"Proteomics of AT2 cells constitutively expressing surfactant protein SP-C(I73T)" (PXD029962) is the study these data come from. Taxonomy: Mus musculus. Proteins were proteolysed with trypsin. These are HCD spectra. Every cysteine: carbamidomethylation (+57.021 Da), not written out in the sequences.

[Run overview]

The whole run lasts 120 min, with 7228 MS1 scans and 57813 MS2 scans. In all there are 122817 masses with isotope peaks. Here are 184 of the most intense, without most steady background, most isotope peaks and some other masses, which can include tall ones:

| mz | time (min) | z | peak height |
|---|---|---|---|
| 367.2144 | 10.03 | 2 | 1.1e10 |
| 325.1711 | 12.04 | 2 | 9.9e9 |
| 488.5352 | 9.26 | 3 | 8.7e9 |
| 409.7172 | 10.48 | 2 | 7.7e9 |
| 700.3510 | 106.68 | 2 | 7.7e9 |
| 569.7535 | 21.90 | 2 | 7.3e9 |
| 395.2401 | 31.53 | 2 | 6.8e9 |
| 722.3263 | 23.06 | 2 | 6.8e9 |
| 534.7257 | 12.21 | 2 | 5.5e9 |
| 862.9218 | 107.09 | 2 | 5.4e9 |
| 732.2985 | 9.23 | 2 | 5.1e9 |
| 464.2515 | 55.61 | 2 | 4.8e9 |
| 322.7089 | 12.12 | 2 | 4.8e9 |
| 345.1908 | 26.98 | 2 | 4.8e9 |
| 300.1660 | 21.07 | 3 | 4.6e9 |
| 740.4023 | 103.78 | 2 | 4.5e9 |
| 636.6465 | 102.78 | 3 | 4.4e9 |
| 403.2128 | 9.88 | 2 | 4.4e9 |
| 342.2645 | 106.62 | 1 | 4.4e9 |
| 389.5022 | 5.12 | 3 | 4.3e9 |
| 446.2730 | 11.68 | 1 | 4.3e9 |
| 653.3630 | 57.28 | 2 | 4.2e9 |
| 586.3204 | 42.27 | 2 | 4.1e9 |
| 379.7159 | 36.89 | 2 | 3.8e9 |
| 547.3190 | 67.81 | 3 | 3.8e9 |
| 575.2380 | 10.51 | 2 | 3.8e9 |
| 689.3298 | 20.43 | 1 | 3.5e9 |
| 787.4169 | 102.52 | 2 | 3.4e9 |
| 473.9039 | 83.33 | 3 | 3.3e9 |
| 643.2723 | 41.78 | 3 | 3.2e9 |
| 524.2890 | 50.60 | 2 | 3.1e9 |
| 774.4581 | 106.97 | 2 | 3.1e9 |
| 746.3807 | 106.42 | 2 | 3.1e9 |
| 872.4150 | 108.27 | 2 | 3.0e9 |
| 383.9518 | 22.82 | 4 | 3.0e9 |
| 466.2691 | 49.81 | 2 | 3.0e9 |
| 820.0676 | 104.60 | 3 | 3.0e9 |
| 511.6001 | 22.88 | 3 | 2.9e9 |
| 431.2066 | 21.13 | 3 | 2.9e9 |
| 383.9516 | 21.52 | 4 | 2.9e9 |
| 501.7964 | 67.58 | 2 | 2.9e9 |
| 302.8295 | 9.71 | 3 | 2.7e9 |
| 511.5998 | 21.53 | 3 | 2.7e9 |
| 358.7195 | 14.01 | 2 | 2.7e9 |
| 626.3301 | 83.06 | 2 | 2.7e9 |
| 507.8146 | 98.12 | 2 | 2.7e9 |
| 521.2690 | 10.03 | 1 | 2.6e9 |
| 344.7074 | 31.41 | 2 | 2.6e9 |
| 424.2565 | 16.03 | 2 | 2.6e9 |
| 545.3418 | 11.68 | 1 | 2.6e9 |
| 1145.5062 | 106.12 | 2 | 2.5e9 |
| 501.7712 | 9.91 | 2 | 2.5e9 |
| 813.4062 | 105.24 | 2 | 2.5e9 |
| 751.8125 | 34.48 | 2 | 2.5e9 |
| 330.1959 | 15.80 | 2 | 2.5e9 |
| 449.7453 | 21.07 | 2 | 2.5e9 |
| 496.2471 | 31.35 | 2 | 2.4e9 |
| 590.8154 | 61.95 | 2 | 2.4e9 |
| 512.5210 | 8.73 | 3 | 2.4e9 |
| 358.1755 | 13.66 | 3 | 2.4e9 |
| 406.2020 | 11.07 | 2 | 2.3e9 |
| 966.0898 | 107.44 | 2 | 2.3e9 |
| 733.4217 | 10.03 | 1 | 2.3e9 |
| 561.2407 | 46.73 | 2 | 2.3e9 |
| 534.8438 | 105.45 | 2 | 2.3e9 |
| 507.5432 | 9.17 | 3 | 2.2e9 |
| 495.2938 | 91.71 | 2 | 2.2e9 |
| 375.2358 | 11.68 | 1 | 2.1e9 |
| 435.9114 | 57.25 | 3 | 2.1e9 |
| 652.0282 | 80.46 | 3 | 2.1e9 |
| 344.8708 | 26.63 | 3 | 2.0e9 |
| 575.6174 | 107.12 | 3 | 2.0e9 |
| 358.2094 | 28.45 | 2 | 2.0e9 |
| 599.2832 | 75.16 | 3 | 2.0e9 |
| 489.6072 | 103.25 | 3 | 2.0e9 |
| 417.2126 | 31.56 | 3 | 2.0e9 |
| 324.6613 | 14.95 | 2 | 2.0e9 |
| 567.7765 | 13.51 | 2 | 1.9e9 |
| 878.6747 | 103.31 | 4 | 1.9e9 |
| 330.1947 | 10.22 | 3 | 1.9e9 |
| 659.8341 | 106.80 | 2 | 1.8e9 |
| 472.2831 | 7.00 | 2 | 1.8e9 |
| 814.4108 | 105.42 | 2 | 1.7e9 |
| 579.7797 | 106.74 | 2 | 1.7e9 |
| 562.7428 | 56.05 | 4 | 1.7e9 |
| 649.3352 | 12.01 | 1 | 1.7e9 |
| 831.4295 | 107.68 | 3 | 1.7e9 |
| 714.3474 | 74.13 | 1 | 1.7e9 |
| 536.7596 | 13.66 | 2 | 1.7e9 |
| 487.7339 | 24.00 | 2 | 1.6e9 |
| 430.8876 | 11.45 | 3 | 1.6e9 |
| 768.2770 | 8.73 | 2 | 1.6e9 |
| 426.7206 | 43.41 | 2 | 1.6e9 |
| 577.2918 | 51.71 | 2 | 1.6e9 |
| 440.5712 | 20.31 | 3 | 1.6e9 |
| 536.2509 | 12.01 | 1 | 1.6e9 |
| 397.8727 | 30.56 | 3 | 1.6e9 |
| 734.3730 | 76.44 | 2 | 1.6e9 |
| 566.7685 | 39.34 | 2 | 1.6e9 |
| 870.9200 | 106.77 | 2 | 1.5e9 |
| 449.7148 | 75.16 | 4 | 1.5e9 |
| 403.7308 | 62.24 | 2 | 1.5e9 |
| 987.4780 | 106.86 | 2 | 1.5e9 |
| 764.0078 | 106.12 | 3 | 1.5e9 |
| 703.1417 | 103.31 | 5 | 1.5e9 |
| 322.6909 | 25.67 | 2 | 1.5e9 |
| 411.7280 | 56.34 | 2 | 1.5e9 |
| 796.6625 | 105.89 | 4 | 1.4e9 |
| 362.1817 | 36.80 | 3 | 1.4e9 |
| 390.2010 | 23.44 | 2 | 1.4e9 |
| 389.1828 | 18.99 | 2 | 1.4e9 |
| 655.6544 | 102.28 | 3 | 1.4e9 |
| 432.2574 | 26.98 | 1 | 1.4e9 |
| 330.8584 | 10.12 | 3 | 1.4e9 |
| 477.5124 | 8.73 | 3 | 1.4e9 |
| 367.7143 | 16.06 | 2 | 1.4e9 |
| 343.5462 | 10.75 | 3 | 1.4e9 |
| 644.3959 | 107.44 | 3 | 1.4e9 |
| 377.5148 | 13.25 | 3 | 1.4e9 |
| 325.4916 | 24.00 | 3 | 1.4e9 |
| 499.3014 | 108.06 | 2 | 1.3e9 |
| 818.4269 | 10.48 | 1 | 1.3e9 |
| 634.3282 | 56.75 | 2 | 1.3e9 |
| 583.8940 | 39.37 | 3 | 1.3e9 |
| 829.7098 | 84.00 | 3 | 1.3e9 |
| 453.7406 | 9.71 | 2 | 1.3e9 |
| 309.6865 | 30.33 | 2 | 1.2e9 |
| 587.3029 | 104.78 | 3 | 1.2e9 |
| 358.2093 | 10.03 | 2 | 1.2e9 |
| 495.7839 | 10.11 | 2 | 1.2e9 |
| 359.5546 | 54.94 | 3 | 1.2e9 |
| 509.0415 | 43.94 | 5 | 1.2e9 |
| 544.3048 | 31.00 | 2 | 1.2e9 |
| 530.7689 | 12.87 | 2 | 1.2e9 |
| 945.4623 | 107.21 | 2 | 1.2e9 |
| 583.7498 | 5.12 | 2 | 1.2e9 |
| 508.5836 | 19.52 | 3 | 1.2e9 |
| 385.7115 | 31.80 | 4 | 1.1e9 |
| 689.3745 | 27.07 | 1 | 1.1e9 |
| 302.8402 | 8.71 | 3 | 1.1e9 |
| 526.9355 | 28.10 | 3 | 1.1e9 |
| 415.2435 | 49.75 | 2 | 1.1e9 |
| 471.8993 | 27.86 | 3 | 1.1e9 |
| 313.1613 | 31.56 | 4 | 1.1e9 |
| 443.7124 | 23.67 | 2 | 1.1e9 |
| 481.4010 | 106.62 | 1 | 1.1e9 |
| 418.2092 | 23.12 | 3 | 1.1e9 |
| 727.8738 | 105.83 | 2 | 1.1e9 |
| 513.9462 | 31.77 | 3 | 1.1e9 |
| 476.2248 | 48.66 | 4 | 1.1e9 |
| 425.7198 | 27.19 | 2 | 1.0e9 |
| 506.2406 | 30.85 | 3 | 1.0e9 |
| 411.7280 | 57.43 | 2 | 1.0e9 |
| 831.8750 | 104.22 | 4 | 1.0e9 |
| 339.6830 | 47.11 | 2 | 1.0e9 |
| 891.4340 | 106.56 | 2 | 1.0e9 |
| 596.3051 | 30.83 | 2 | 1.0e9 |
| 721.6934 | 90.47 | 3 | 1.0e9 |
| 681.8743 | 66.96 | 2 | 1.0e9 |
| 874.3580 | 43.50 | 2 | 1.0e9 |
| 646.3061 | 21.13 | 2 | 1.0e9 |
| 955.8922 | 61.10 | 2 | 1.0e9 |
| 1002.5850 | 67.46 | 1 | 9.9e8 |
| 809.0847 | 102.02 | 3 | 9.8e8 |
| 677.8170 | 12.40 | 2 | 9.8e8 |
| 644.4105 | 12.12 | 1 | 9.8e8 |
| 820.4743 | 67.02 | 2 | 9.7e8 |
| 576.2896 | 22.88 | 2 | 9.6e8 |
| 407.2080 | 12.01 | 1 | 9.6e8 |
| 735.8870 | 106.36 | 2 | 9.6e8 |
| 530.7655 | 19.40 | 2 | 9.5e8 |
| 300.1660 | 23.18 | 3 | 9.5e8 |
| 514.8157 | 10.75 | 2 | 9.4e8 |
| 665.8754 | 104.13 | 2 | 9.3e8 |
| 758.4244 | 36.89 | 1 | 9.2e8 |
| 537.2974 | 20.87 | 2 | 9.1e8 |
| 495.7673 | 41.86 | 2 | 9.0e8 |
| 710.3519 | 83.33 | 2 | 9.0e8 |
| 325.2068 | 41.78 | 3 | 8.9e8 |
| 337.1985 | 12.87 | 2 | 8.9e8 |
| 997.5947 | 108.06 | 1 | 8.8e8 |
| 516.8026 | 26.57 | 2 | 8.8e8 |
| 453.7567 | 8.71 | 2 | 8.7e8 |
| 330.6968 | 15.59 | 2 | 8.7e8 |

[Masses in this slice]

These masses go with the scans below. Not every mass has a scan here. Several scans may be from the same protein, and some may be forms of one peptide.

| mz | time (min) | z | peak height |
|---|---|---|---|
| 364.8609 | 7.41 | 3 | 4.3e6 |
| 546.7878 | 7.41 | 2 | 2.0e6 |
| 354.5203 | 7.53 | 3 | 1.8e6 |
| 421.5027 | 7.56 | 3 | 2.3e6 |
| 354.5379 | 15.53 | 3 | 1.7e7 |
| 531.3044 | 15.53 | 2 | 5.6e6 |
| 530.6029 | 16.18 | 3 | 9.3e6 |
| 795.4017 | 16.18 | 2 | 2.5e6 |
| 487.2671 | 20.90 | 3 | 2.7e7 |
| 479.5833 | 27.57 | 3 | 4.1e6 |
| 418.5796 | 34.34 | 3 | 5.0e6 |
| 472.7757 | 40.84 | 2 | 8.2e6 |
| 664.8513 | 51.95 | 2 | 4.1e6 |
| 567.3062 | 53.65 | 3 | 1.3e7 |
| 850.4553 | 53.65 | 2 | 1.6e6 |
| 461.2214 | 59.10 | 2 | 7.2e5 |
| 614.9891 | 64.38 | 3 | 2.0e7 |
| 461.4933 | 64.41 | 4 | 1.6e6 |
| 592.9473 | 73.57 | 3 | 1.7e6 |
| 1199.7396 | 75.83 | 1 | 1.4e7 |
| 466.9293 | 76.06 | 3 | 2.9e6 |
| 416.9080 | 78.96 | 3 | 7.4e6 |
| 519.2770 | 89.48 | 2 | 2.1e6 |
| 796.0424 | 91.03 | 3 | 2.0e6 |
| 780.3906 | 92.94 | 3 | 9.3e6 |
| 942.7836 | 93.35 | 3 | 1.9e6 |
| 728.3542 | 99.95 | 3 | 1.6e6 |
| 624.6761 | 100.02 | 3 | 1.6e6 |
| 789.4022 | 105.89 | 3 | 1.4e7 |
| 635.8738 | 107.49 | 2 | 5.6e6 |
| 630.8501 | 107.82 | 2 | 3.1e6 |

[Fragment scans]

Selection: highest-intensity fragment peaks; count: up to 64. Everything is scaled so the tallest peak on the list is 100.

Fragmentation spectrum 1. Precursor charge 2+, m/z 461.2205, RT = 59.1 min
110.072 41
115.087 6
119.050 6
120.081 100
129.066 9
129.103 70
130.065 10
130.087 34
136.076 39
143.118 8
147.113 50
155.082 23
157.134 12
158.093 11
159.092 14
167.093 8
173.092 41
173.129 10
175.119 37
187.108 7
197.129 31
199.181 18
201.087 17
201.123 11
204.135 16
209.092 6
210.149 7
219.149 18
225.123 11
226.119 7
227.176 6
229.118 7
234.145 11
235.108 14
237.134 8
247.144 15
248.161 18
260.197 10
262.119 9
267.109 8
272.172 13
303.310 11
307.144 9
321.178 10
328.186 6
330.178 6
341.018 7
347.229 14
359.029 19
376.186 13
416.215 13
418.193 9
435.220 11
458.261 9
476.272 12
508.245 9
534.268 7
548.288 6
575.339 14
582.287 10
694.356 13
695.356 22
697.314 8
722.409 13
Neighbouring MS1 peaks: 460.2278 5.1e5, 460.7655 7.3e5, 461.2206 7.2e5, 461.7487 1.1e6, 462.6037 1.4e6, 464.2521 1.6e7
What each peak is:
m/z 147.113: y1
m/z 234.145: y2
m/z 321.178: y3
m/z 435.220: y4
m/z 582.287: y5
m/z 697.314: y6
m/z 225.123: b2
m/z 129.103: y1-18
m/z 130.087: y1-17
m/z 418.193: y4-17
m/z 197.129: a2
m/z 376.186: internal LDF
m/z 120.081: imm F
Sequences that fit: {"[-17.0265]-QLDFNSSK": "99%"}

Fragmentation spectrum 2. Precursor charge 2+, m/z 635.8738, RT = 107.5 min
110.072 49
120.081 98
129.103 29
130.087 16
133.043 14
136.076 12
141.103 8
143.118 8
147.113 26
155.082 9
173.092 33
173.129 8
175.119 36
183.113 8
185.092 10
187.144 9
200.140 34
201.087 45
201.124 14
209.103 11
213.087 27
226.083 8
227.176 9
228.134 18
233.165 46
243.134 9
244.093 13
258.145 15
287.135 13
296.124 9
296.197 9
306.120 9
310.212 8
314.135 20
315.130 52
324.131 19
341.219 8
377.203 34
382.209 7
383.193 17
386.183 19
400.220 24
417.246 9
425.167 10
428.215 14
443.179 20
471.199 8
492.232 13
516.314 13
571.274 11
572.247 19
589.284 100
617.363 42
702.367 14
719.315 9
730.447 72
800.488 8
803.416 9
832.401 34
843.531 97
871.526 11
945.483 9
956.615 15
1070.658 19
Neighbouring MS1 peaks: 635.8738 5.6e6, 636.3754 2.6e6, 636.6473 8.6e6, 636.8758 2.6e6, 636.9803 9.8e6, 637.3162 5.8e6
What each peak is:
m/z 175.119: y1
m/z 417.246: y3
m/z 516.314: y4
m/z 617.363: y5
m/z 730.447: y6
m/z 843.531: y7
m/z 956.615: y8
m/z 1070.658: y9
m/z 201.087: b2
m/z 315.130: b3
m/z 428.215: b4
m/z 400.220: y3-17
m/z 173.092: a2
m/z 287.135: a3
m/z 341.219: internal NIL
Sequences that fit: {"AENILLTVLER": "99%"}
Another precursor seems to contribute: LFTFHADICTLPDTEK (3+, m/z 636.65): y1 147.113, y3 377.203, y4 492.232, y5 589.284, y6 702.367, y7 803.416, b7 832.401, b8 945.483

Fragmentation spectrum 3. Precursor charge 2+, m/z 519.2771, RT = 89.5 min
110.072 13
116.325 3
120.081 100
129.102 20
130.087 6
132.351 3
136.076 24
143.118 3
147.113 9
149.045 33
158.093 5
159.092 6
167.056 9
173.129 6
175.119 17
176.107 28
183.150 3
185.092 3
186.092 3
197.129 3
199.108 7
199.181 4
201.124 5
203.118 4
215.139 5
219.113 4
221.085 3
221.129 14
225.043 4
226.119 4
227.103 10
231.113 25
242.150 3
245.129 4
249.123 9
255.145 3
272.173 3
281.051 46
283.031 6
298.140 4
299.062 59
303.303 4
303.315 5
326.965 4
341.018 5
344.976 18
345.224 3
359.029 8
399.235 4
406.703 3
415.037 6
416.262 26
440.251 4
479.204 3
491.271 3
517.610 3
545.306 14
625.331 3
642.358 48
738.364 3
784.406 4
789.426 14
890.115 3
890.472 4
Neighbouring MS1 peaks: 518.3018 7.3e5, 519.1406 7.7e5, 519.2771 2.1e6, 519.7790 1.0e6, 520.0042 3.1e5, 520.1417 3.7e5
What each peak is:
m/z 175.119: y1
m/z 345.224: y3
m/z 416.262: y4
m/z 545.306: y5
m/z 642.358: y6
m/z 789.426: y7
m/z 890.472: y8
m/z 249.123: b2
m/z 158.093: y1-17
m/z 399.235: y4-17
m/z 625.331: y6-17
m/z 231.113: b2-18
m/z 221.129: a2
m/z 242.150: internal AGL
m/z 298.140: internal PEA
m/z 120.081: imm F
Sequences that fit: {"FTFPEAGLR": "99%"}

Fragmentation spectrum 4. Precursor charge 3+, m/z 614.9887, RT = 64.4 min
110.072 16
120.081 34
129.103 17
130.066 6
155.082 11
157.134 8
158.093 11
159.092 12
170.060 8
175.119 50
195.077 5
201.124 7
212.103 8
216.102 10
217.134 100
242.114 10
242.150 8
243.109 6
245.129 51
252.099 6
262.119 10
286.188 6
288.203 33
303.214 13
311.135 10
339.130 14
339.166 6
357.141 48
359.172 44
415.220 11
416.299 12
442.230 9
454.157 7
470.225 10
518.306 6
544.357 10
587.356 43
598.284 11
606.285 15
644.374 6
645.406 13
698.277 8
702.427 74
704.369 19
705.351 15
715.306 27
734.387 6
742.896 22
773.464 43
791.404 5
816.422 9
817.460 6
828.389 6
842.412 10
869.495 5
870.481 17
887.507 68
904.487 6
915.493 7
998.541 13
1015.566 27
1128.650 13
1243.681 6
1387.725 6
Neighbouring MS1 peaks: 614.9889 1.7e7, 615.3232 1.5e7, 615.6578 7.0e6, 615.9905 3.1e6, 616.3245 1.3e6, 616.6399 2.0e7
What each peak is:
m/z 175.119: y1
m/z 303.214: y2
m/z 416.299: y3
m/z 544.357: y4
m/z 645.406: y5
m/z 702.427: y6
m/z 773.464: y7
m/z 887.507: y8
m/z 1015.566: y9
m/z 1128.650: y10
m/z 1243.681: y11
m/z 1387.725: y13
m/z 742.896: y14^2
m/z 245.129: b2
m/z 359.172: b3
m/z 715.306: b7
m/z 828.389: b8
m/z 158.093: y1-17
m/z 286.188: y2-17
m/z 869.495: y8-18
m/z 870.481: y8-17
m/z 998.541: y9-17
m/z 734.387: y14-17^2
m/z 791.404: y15-17^2
m/z 698.277: b7-17
m/z 217.134: a2
m/z 155.082: internal PG
m/z 212.103: internal NP
m/z 242.114: internal PGS
m/z 242.150: internal LQ
m/z 243.109: internal QN
m/z 262.119: internal FN
m/z 357.141: internal PGSD
m/z 470.225: internal PGSDL
m/z 598.284: internal PGSDLQ
m/z 120.081: imm F
Sequences that fit: {"PFNPGSDLQNAGTQLKR": "90%"}

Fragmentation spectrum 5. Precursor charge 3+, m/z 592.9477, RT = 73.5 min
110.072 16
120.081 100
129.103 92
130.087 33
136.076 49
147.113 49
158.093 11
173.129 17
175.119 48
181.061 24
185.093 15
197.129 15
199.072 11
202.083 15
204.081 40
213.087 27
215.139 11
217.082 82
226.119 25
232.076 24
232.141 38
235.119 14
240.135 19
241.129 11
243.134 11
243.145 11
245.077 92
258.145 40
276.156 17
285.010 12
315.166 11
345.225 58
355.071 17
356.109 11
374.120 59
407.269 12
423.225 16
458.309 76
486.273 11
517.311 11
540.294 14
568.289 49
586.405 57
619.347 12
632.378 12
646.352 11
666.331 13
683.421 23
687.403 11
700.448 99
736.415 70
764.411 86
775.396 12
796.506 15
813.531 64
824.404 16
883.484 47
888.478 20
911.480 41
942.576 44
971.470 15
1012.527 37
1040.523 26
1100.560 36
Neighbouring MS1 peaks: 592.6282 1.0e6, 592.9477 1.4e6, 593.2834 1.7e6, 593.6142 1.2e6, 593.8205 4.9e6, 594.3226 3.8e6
What each peak is:
m/z 175.119: y1
m/z 517.311: y4
m/z 646.352: y5
m/z 775.396: y6
m/z 888.478: y7
m/z 1100.560: y9
m/z 232.076: b2
m/z 158.093: y1-17
m/z 315.166: y5-17^2
m/z 204.081: a2
Sequences that fit: {"CAMNSLPDIEEVKDR": "90%"}

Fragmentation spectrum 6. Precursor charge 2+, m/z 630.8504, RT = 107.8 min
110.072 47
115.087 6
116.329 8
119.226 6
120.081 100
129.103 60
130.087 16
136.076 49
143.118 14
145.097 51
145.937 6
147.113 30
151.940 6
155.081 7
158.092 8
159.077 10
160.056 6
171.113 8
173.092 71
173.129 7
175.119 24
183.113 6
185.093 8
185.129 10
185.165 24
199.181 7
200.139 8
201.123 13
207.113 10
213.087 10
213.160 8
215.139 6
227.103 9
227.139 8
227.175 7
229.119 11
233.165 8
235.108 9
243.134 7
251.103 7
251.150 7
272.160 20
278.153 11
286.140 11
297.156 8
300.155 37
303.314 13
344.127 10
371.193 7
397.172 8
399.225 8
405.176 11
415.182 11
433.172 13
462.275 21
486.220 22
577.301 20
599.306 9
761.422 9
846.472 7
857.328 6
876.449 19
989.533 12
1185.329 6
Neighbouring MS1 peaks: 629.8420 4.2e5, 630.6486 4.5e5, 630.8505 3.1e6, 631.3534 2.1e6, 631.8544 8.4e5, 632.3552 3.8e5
What each peak is:
m/z 147.113: y1
m/z 278.153: y2
m/z 462.275: y4
m/z 577.301: y5
m/z 761.422: y7
m/z 876.449: y8
m/z 989.533: y9
m/z 173.092: b2
m/z 272.160: b3
m/z 129.103: y1-18
m/z 130.087: y1-17
m/z 155.081: b2-18
m/z 145.097: a2
m/z 300.155: internal LDA
m/z 371.193: internal AIDA
m/z 399.225: internal AVLD
m/z 415.182: internal DAID
Sequences that fit: {"TAVLDAIDALMK": "99%"}

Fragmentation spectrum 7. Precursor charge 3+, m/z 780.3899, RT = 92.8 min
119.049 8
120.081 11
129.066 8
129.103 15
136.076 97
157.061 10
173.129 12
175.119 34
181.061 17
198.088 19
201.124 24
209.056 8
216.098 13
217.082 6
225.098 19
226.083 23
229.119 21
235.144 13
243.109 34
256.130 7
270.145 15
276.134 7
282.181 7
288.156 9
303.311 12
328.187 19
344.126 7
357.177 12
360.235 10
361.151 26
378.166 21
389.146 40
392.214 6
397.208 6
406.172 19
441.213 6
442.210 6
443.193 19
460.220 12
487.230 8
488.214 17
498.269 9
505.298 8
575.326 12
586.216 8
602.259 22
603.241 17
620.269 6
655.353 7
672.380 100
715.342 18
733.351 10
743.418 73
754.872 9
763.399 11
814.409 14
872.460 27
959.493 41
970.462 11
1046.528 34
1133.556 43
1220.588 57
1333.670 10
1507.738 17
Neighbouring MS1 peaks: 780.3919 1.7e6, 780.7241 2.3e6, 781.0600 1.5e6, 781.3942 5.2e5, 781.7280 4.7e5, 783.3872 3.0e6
What each peak is:
m/z 175.119: y1
m/z 360.235: y3
m/z 575.326: y5
m/z 672.380: y6
m/z 743.418: y7
m/z 872.460: y8
m/z 959.493: y9
m/z 1046.528: y10
m/z 1133.556: y11
m/z 1220.588: y12
m/z 1333.670: y13
m/z 1507.738: y15
m/z 243.109: b2
m/z 406.172: b3
m/z 620.269: b5
m/z 733.351: b6
m/z 655.353: y6-17
m/z 225.098: b2-18
m/z 226.083: b2-17
m/z 389.146: b3-17
m/z 487.230: b4-18
m/z 488.214: b4-17
m/z 602.259: b5-18
m/z 603.241: b5-17
m/z 715.342: b6-18
m/z 814.409: b7-18
m/z 173.129: internal SL-28
m/z 198.088: internal SQ-18
m/z 201.124: internal SL
m/z 216.098: internal SQ
m/z 217.082: internal SE
m/z 229.119: internal DL
m/z 256.130: internal APS
m/z 270.145: internal SSL-18
m/z 288.156: internal SSL
m/z 328.187: internal VDL
m/z 378.166: internal YVD
m/z 498.269: internal PSQGK
m/z 136.076: imm Y
Sequences that fit: {"QNYVDLVSSLSSSSEAPSQGKR": "99%"}

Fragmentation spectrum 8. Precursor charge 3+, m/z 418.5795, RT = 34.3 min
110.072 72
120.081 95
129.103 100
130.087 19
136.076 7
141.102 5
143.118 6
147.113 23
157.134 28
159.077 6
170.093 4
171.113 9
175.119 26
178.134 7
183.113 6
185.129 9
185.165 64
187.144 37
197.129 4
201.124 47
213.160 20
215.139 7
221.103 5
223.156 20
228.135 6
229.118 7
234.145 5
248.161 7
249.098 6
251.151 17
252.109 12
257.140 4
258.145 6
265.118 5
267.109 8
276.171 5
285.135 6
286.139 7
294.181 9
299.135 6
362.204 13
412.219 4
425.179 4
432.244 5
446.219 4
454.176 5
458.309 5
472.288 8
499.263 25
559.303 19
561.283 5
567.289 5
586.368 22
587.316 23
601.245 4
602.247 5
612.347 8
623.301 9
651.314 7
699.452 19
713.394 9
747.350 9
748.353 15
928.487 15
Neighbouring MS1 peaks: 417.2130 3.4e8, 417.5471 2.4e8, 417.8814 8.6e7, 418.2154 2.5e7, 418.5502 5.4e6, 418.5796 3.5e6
What each peak is:
m/z 147.113: y1
m/z 248.161: y2
m/z 362.204: y3
m/z 499.263: y4
m/z 612.347: y5
m/z 713.394: y6
m/z 928.487: y9
m/z 213.160: b2
m/z 129.103: y1-18
m/z 130.087: y1-17
m/z 185.165: a2
m/z 228.135: internal LGG
m/z 110.072: imm H
Sequences that fit: {"IVLGGTTIHNTK": "99%"}

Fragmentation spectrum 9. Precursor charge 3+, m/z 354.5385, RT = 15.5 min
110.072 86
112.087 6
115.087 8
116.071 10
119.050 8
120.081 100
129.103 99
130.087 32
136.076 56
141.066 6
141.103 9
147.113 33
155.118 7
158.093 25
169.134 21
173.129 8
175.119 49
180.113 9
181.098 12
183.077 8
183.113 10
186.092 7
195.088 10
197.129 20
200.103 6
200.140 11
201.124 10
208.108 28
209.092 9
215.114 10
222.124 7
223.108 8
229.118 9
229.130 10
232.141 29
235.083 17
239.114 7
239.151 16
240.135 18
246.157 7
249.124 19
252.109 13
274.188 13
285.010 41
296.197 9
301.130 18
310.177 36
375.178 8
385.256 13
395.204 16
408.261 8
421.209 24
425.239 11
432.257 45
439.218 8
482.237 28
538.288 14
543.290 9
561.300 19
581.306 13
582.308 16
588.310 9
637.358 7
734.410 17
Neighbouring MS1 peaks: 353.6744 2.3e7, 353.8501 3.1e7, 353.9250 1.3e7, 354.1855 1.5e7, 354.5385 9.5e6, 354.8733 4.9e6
What each peak is:
m/z 147.113: y1
m/z 310.177: y2
m/z 439.218: y3
m/z 538.288: y4
m/z 637.358: y5
m/z 734.410: y6
m/z 200.103: b2
m/z 129.103: y1-18
m/z 130.087: y1-17
m/z 421.209: y3-18
m/z 183.077: b2-17
m/z 136.076: imm Y
Sequences that fit: {"AQKPVVEYK": "99%"}

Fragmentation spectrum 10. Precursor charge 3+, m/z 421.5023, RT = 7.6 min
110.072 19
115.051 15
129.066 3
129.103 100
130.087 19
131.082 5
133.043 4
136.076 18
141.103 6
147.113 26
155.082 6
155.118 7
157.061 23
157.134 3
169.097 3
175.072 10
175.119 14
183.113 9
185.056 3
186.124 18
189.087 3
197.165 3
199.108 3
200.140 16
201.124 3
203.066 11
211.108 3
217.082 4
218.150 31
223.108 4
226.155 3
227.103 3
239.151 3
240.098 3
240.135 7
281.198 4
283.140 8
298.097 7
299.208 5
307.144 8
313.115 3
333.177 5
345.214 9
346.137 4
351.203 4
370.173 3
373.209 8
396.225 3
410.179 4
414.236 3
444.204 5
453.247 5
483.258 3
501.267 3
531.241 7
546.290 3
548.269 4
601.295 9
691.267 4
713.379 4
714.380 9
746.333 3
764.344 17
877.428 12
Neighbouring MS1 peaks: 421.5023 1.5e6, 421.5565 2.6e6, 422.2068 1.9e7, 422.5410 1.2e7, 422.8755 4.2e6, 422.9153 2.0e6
What each peak is:
m/z 147.113: y1
m/z 307.144: y2
m/z 444.204: y3
m/z 691.267: y5
m/z 346.137: y5^2
m/z 129.103: y1-18
m/z 130.087: y1-17
m/z 211.108: b2-17
m/z 200.140: a2
m/z 110.072: imm H
m/z 133.043: imm C(cam)
Sequences that fit: {"NLNDDSCHCK": "90%"}
Another precursor seems to contribute: SDGKISEQSDAK (3+, m/z 422.21): b2 203.066, y2 218.150, y3 333.177, b5 501.267, y5 548.269, y7 764.344, y8 877.428

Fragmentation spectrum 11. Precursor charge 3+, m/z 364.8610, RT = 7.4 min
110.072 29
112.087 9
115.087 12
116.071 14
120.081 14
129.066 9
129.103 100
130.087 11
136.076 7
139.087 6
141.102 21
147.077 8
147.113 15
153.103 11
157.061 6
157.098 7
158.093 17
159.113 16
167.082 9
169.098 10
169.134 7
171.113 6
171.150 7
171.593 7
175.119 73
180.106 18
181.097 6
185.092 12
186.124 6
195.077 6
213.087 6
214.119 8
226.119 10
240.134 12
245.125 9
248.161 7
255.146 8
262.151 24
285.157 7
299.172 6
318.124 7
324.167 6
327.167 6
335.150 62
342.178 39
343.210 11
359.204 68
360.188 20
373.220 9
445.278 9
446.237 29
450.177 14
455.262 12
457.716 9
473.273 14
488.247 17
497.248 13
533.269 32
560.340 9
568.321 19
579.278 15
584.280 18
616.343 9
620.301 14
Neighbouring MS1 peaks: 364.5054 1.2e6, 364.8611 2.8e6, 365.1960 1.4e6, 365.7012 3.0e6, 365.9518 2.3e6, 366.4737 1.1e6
What each peak is:
m/z 175.119: y1
m/z 262.151: y2
m/z 359.204: y3
m/z 180.106: y3^2
m/z 446.237: y4
m/z 533.269: y5
m/z 620.301: y6
m/z 360.188: b4
m/z 473.273: b5
m/z 158.093: y1-17
m/z 245.125: y2-17
m/z 255.146: b3-18
m/z 342.178: b4-18
m/z 171.593: b4-18^2
m/z 455.262: b5-18
m/z 445.278: a5
m/z 112.087: imm R-17
Sequences that fit: {"KSGSISSSPSR": "99%"}

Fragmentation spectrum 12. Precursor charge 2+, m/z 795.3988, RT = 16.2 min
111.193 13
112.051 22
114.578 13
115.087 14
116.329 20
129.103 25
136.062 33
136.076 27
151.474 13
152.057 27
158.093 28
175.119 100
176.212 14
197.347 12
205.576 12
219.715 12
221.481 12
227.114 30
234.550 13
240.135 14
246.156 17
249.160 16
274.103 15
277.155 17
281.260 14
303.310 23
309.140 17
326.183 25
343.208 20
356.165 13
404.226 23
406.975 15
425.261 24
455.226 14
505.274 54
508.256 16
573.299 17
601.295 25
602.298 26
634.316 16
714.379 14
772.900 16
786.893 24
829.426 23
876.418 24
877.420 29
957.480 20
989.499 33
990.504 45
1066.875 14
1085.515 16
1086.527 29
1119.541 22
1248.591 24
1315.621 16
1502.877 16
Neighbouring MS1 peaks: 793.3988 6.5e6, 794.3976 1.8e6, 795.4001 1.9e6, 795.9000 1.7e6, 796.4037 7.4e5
What each peak is:
m/z 175.119: y1
m/z 404.226: y3
m/z 505.274: y4
m/z 634.316: y5
m/z 876.418: y7
m/z 989.499: y8
m/z 343.208: b3
m/z 601.295: b5
m/z 714.379: b6
m/z 1085.515: b9
m/z 158.093: y1-17
m/z 326.183: b3-17
m/z 455.226: b4-17
m/z 573.299: a5
Sequences that fit: {"VSREELNQETQTR": "99%"}

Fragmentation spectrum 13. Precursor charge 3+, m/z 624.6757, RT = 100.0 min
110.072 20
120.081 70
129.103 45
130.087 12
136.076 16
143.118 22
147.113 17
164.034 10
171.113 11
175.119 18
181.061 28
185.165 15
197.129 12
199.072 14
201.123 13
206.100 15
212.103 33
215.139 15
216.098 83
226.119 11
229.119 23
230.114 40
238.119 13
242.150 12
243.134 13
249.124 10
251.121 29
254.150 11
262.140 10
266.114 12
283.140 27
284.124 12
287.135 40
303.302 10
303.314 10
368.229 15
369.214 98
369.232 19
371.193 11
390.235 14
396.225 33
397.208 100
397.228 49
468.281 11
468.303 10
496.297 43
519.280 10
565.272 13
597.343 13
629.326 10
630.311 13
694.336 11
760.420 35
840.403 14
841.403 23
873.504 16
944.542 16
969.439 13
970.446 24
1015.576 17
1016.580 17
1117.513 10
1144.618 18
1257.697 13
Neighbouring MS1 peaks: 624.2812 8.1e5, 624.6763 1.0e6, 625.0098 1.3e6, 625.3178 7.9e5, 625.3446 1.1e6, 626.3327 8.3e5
What each peak is:
m/z 147.113: y1
m/z 262.140: y2
m/z 390.235: y3
m/z 519.280: y4
m/z 760.420: y6
m/z 873.504: y7
m/z 944.542: y8
m/z 1015.576: y9
m/z 1144.618: y10
m/z 1257.697: y11
m/z 216.098: b2
m/z 287.135: b3
m/z 129.103: y1-18
m/z 130.087: y1-17
m/z 629.326: y5-18
m/z 630.311: y5-17
m/z 199.072: b2-17
m/z 840.403: b8-17
m/z 371.193: internal QLE
m/z 1016.580: y9 iso1
Sequences that fit: {"SQAVTQLEAAILQEKDK": "99%"}

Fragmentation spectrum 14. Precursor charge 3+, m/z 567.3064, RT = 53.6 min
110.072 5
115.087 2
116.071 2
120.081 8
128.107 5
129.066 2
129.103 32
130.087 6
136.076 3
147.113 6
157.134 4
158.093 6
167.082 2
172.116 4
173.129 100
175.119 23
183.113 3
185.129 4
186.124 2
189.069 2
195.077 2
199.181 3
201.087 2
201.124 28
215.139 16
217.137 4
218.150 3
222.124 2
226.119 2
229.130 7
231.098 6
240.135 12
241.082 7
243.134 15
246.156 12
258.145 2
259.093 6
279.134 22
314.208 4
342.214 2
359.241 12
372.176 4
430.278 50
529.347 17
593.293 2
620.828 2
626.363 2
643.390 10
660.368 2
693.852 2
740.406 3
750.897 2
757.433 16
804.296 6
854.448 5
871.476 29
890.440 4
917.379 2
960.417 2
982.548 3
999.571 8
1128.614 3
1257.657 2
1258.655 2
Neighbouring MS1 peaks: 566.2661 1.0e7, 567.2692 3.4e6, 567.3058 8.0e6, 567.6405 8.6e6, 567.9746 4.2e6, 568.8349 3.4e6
What each peak is:
m/z 175.119: y1
m/z 246.156: y2
m/z 359.241: y3
m/z 430.278: y4
m/z 529.347: y5
m/z 643.390: y6
m/z 757.433: y7
m/z 871.476: y8
m/z 999.571: y9
m/z 1128.614: y10
m/z 1257.657: y11
m/z 693.852: y12^2
m/z 201.124: b2
m/z 314.208: b3
m/z 158.093: y1-17
m/z 229.130: y2-17
m/z 342.214: y3-17
m/z 626.363: y6-17
m/z 740.406: y7-17
m/z 854.448: y8-17
m/z 982.548: y9-17
m/z 183.113: b2-18
m/z 173.129: a2
m/z 157.134: internal AL-28
m/z 185.129: internal AL
m/z 215.139: internal LE-28
m/z 231.098: internal EE-28
m/z 240.135: internal EK-18
m/z 241.082: internal EE-18
m/z 243.134: internal LE
m/z 258.145: internal EK
m/z 259.093: internal EE
m/z 372.176: internal LEE
m/z 1258.655: y11 iso1
Sequences that fit: {"SLLEEEKNNNVALAR": "99%"}

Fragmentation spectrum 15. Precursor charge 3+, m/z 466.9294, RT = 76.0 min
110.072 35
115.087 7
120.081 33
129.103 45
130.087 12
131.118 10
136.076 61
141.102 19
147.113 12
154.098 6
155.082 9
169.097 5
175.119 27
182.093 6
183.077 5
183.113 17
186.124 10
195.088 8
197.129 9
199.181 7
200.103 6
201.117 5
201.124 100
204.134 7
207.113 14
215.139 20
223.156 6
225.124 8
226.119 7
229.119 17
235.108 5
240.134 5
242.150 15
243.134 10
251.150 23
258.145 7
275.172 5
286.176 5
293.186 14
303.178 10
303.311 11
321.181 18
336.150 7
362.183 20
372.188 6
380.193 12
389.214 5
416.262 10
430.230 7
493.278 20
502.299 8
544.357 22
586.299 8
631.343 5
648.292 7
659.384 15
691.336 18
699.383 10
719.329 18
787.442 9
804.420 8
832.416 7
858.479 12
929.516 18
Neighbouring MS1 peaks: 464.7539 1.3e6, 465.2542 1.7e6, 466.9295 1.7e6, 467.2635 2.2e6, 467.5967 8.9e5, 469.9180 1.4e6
What each peak is:
m/z 175.119: y1
m/z 303.178: y2
m/z 416.262: y3
m/z 544.357: y4
m/z 659.384: y5
m/z 787.442: y6
m/z 858.479: y7
m/z 929.516: y8
m/z 229.119: b2
m/z 201.124: a2
m/z 372.188: internal QDK
Sequences that fit: {"DLLQAAQDKLQR": "99%"}

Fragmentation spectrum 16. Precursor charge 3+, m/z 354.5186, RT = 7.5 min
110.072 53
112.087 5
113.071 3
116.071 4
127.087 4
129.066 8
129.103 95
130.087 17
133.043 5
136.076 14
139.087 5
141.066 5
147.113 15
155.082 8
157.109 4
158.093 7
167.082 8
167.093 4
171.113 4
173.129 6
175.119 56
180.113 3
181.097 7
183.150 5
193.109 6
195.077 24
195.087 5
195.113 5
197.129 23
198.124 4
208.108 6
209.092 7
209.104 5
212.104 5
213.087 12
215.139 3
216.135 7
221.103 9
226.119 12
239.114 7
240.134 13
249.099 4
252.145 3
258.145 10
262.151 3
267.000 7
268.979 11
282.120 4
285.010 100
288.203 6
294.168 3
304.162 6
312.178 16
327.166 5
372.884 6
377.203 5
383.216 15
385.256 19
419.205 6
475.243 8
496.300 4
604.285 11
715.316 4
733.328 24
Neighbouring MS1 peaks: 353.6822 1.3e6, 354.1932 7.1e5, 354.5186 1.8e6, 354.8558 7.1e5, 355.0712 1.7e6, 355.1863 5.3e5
What each peak is:
m/z 175.119: y1
m/z 312.178: y2
m/z 475.243: y3
m/z 604.285: y4
m/z 733.328: y5
m/z 157.109: y1-18
m/z 158.093: y1-17
m/z 294.168: y2-18
m/z 715.316: y5-18
m/z 173.129: a2
m/z 110.072: imm H
m/z 112.087: imm R-17
m/z 136.076: imm Y
Sequences that fit: {"ISKEEYHR": "99%"}

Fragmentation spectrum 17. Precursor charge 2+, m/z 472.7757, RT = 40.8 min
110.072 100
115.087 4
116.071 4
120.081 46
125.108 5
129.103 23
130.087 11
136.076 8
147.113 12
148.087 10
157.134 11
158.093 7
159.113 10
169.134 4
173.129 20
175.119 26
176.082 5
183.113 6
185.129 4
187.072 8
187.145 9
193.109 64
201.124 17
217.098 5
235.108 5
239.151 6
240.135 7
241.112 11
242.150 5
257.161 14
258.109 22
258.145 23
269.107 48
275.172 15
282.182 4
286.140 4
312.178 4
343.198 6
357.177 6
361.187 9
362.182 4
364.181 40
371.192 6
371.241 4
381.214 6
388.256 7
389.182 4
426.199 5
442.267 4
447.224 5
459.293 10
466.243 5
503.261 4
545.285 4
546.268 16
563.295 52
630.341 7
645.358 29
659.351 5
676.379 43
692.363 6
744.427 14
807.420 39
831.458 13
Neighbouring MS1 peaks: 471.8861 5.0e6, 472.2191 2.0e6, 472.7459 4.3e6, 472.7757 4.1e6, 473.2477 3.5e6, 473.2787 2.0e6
What each peak is:
m/z 147.113: y1
m/z 275.172: y2
m/z 388.256: y3
m/z 459.293: y4
m/z 645.358: y6
m/z 744.427: y7
m/z 831.458: y8
m/z 201.124: b2
m/z 129.103: y1-18
m/z 130.087: y1-17
m/z 257.161: y2-18
m/z 258.145: y2-17
m/z 442.267: y4-17
m/z 183.113: b2-18
m/z 282.182: b3-18
m/z 173.129: a2
Sequences that fit: {"LSVGEAIQK": "99%"}
Another precursor seems to contribute: HMLPSGFR (2+, m/z 472.75): y1 175.119, b2 269.107, y4 466.243, y5 563.295, y6 676.379, y7 807.420

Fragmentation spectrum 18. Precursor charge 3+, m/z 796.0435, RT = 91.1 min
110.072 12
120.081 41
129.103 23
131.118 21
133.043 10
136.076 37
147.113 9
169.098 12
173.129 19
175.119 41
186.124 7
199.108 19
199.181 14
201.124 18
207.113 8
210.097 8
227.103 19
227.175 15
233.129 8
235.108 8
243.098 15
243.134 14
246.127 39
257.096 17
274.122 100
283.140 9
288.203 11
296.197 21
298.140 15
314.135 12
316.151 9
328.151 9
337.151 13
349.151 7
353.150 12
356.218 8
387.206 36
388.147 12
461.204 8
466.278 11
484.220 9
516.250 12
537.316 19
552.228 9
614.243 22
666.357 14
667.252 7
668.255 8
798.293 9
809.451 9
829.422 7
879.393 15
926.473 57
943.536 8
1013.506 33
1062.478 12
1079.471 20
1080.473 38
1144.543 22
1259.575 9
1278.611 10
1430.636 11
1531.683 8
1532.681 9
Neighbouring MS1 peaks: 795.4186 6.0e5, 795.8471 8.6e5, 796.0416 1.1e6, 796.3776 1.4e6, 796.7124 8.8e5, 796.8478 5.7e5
What each peak is:
m/z 175.119: y1
m/z 466.278: y3
m/z 537.316: y4
m/z 666.357: y5
m/z 829.422: y6
m/z 926.473: y7
m/z 1144.543: y9
m/z 1259.575: y10
m/z 1430.636: y12
m/z 1531.683: y13
m/z 879.393: y15^2
m/z 274.122: b2
m/z 387.206: b3
m/z 1013.506: b9
m/z 246.127: a2
m/z 199.108: internal EP-28
m/z 199.181: internal IL-28
m/z 227.103: internal EP
m/z 227.175: internal IL
m/z 243.134: internal LE
m/z 328.151: internal PET
m/z 356.218: internal ILE
m/z 388.147: internal TGND
m/z 461.204: internal PYEA
m/z 516.250: internal CILE
m/z 614.243: internal PETGND
m/z 133.043: imm C(cam)
m/z 136.076: imm Y
m/z 1532.681: y13 iso1
Sequences that fit: {"ICILEPETGNDMSPYEAYKR": "99%"}
Another precursor seems to contribute: FSGGYPALMDCMNK (2+, m/z 795.84): y1 147.113, b2 235.108, b4 349.151, y4 552.228, y5 667.252, y6 798.293, y9 1079.471

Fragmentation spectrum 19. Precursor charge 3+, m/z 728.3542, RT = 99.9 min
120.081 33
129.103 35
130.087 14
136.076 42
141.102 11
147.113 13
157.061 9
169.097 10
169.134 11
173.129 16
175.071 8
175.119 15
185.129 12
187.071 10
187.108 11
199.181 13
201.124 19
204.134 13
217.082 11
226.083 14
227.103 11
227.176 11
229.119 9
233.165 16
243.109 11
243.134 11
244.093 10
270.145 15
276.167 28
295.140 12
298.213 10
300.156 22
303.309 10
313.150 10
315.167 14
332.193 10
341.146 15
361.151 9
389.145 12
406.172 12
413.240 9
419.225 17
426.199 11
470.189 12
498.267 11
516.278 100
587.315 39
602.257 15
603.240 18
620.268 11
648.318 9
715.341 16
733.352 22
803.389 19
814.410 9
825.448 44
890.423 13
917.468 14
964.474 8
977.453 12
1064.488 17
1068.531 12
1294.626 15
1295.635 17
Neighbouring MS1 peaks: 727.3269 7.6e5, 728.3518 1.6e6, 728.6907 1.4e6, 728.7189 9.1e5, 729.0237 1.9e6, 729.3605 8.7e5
Relative to scan 7, the neutral mass is about 156.11 Da lighter. Shared peaks include that scan's b2, b3, b5 and b6. Moved by the same mass: that scan's y3 to 204.134 (y2 here), y5 to 419.225 (y4 here), y6 to 516.278 (y5 here), y7 to 587.315 (y6 here), y9 to 803.389 (y8 here).
What each peak is:
m/z 147.113: y1
m/z 204.134: y2
m/z 332.193: y3
m/z 419.225: y4
m/z 516.278: y5
m/z 587.315: y6
m/z 803.389: y8
m/z 890.423: y9
m/z 977.453: y10
m/z 1064.488: y11
m/z 243.109: b2
m/z 406.172: b3
m/z 620.268: b5
m/z 733.352: b6
m/z 129.103: y1-18
m/z 130.087: y1-17
m/z 187.108: y2-17
m/z 315.167: y3-17
m/z 498.267: y5-18
m/z 226.083: b2-17
m/z 389.145: b3-17
m/z 602.257: b5-18
m/z 603.240: b5-17
m/z 715.341: b6-18
m/z 814.410: b7-18
m/z 141.102: internal AP-28
m/z 157.061: internal SS-18
m/z 169.097: internal AP
m/z 173.129: internal SL-28
m/z 175.071: internal SS
m/z 201.124: internal SL
m/z 217.082: internal SE
m/z 229.119: internal DL
m/z 295.140: internal PSQ-18
m/z 313.150: internal PSQ
m/z 136.076: imm Y
Sequences that fit: {"QNYVDLVSSLSSSSEAPSQGK": "99%"}

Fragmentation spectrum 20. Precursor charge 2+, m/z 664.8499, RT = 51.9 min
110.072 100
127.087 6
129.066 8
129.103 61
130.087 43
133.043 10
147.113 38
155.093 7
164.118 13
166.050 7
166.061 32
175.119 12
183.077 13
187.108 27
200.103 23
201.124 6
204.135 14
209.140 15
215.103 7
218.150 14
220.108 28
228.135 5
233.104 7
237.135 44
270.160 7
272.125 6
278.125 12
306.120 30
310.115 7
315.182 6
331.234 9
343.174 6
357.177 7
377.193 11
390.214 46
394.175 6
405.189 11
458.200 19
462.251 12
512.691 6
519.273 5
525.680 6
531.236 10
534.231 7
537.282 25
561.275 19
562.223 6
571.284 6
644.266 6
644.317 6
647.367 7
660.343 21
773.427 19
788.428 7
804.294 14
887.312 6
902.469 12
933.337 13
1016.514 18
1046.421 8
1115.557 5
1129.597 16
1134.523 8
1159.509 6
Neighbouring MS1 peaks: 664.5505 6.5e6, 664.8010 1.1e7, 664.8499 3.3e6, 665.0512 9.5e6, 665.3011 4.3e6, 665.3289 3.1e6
What each peak is:
m/z 175.119: y1
m/z 561.275: y5
m/z 660.343: y6
m/z 773.427: y7
m/z 902.469: y8
m/z 1016.514: y9
m/z 1129.597: y10
m/z 200.103: b2
m/z 183.077: b2-17
Sequences that fit: {"AQLNELVNTNGR": "99%"}

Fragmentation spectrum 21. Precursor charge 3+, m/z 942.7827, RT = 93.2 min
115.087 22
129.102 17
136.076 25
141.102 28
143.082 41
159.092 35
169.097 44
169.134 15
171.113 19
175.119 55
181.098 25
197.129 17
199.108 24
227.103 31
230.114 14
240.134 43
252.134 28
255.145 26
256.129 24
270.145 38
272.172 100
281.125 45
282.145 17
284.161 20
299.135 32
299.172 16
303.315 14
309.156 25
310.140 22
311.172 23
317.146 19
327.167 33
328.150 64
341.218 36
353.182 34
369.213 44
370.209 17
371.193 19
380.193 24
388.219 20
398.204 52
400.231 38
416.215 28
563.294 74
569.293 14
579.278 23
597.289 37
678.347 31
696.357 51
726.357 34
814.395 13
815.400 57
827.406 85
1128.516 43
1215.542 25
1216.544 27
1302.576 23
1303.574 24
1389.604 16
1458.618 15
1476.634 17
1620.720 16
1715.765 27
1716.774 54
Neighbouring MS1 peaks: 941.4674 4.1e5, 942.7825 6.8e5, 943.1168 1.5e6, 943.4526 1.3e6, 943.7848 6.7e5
What each peak is:
m/z 175.119: y1
m/z 272.172: y2
m/z 400.231: y3
m/z 563.294: y4
m/z 726.357: y5
m/z 827.406: y6
m/z 1128.516: y8
m/z 1215.542: y9
m/z 1302.576: y10
m/z 1389.604: y11
m/z 1476.634: y12
m/z 1715.765: y15
m/z 143.082: b2
m/z 230.114: b3
m/z 317.146: b4
m/z 416.215: b5
m/z 255.145: y2-17
m/z 1458.618: y12-18
m/z 299.135: b4-18
m/z 398.204: b5-18
m/z 115.087: a2
m/z 388.219: a5
m/z 141.102: internal PA-28
m/z 169.097: internal PA
m/z 169.134: internal VP-28
m/z 171.113: internal AV
m/z 181.098: internal TP-18
m/z 197.129: internal VP
m/z 199.108: internal TP
m/z 227.103: internal PE
m/z 240.134: internal PAA
m/z 252.134: internal PTA-18
m/z 270.145: internal PTA
m/z 284.161: internal SVP
m/z 310.140: internal PET-18
m/z 327.167: internal PAAS
m/z 328.150: internal PET
m/z 369.213: internal PTAV
m/z 371.193: internal SSVP
m/z 597.289: internal PETPTA
m/z 136.076: imm Y
m/z 159.092: imm W
m/z 1216.544: y9 iso1
m/z 1303.574: y10 iso1
m/z 1716.774: y15 iso1
Sequences that fit: {"AASSVPETPTAVPAASSSSWDTYYQPR": "99%"}

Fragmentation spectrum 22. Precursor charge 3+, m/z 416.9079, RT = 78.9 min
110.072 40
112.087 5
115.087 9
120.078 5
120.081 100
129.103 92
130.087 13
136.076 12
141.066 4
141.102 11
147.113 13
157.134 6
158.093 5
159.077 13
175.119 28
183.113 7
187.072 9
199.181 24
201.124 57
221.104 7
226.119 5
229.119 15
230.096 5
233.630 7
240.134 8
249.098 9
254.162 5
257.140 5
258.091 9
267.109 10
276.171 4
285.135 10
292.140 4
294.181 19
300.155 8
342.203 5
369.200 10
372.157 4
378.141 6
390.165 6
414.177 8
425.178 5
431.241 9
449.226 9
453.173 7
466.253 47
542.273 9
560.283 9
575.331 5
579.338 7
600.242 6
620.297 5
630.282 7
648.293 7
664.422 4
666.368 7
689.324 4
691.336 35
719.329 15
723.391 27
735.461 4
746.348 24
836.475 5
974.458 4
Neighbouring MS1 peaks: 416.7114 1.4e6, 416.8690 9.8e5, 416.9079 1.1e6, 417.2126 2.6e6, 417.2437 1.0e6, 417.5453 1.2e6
What each peak is:
m/z 175.119: y1
m/z 369.200: y3
m/z 466.253: y4
m/z 233.630: y4^2
m/z 579.338: y5
m/z 666.368: y6
m/z 723.391: y7
m/z 836.475: y8
m/z 342.203: b3
m/z 158.093: y1-17
m/z 449.226: y4-17
m/z 199.181: a2
m/z 292.140: internal PGH
m/z 300.155: internal LDA
m/z 110.072: imm H
m/z 112.087: imm R-17
Sequences that fit: {"LLDALGSLPGHR": "98%"}

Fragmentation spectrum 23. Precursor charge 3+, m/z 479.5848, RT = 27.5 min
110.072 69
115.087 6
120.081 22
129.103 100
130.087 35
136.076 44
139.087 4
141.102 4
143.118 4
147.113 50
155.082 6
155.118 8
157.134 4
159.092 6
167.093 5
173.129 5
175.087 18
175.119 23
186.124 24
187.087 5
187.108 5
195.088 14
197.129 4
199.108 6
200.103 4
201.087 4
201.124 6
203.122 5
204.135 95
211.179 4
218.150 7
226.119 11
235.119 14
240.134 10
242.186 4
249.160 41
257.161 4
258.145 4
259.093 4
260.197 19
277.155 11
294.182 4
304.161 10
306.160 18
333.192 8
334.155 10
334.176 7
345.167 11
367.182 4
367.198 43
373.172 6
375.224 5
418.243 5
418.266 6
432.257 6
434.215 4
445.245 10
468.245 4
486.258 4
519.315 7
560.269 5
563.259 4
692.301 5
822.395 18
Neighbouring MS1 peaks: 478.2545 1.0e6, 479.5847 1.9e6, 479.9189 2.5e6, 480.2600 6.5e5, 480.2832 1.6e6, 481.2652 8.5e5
What each peak is:
m/z 147.113: y1
m/z 260.197: y2
m/z 375.224: y3
m/z 235.119: b2
m/z 434.215: b4
m/z 563.259: b5
m/z 692.301: b6
m/z 129.103: y1-18
m/z 130.087: y1-17
m/z 242.186: y2-18
m/z 345.167: b3-18
m/z 373.172: internal EKD
m/z 486.258: internal IEKD
m/z 110.072: imm H
Sequences that fit: {"HPQAEEIEKDIK": "99%"}

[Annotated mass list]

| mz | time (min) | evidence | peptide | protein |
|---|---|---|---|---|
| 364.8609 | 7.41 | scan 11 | KSGSISSSPSR | Lbr |
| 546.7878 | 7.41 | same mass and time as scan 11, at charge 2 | KSGSISSSPSR | Lbr |
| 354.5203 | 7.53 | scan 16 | ISKEEYHR | Evpl |
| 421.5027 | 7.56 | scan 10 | NLNDDSCHCK | Osbpl3 |
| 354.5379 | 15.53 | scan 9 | AQKPVVEYK | Evpl |
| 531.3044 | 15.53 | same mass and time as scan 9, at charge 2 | AQKPVVEYK | Evpl |
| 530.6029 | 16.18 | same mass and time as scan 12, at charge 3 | VSREELNQETQTR | Evpl |
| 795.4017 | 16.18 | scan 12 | VSREELNQETQTR | Evpl |
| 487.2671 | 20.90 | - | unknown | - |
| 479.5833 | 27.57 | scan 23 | HPQAEEIEKDIK | Evpl |
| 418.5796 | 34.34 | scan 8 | IVLGGTTIHNTK | Vps45 |
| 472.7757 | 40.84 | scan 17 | LSVGEAIQK | Evpl |
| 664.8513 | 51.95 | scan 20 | AQLNELVNTNGR | Evpl |
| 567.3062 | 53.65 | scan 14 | SLLEEEKNNNVALAR | Evpl |
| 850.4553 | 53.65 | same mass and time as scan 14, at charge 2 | SLLEEEKNNNVALAR | Evpl |
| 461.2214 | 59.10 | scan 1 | [-17.0265]-QLDFNSSK | Copa |
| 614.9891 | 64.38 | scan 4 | PFNPGSDLQNAGTQLKR | - |
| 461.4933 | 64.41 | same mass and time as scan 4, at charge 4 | PFNPGSDLQNAGTQLKR | - |
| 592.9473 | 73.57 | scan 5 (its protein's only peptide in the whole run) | CAMNSLPDIEEVKDR | Irf2 (rests on one peptide) |
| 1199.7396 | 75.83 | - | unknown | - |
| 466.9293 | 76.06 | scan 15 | DLLQAAQDKLQR | Lamb2 |
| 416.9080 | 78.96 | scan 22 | LLDALGSLPGHR | Mab21l4 |
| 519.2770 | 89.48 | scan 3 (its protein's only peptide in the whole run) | FTFPEAGLR | Slc24a4 (rests on one peptide) |
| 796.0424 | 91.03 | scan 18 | ICILEPETGNDMSPYEAYKR | Evpl |
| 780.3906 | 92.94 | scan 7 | QNYVDLVSSLSSSSEAPSQGKR | Eci2 |
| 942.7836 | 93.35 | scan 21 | AASSVPETPTAVPAASSSSWDTYYQPR | Abhd16a |
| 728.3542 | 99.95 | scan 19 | QNYVDLVSSLSSSSEAPSQGK | Eci2 |
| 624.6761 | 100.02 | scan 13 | SQAVTQLEAAILQEKDK | Evpl |
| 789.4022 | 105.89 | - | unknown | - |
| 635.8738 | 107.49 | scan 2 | AENILLTVLER | Mab21l4 |
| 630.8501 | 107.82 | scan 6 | TAVLDAIDALMK | Rangap1 |

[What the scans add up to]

- Scans 2 and 22: 2 peptides of Protein mab-21-like 4 (Mab21l4, Q8CEZ4). These scans cover residues 44-54 and 262-273 of its 452 residues.
- Scans 7 and 19: 2 peptides of Enoyl-CoA delta isomerase 2 (Eci2, Q9WUR2). These scans cover residues 107-128 of its 391 residues.
- Scans 9, 12, 13, 14, 16, 17, 18, 20 and 23: 9 peptides of Envoplakin (Evpl, Q9D952). These scans cover residues 109-120, 1158-1172, 1244-1252, 1276-1287, 1636-1652, 1667-1679, 1687-1706, 1759-1766 and 1916-1924 of its 2035 residues.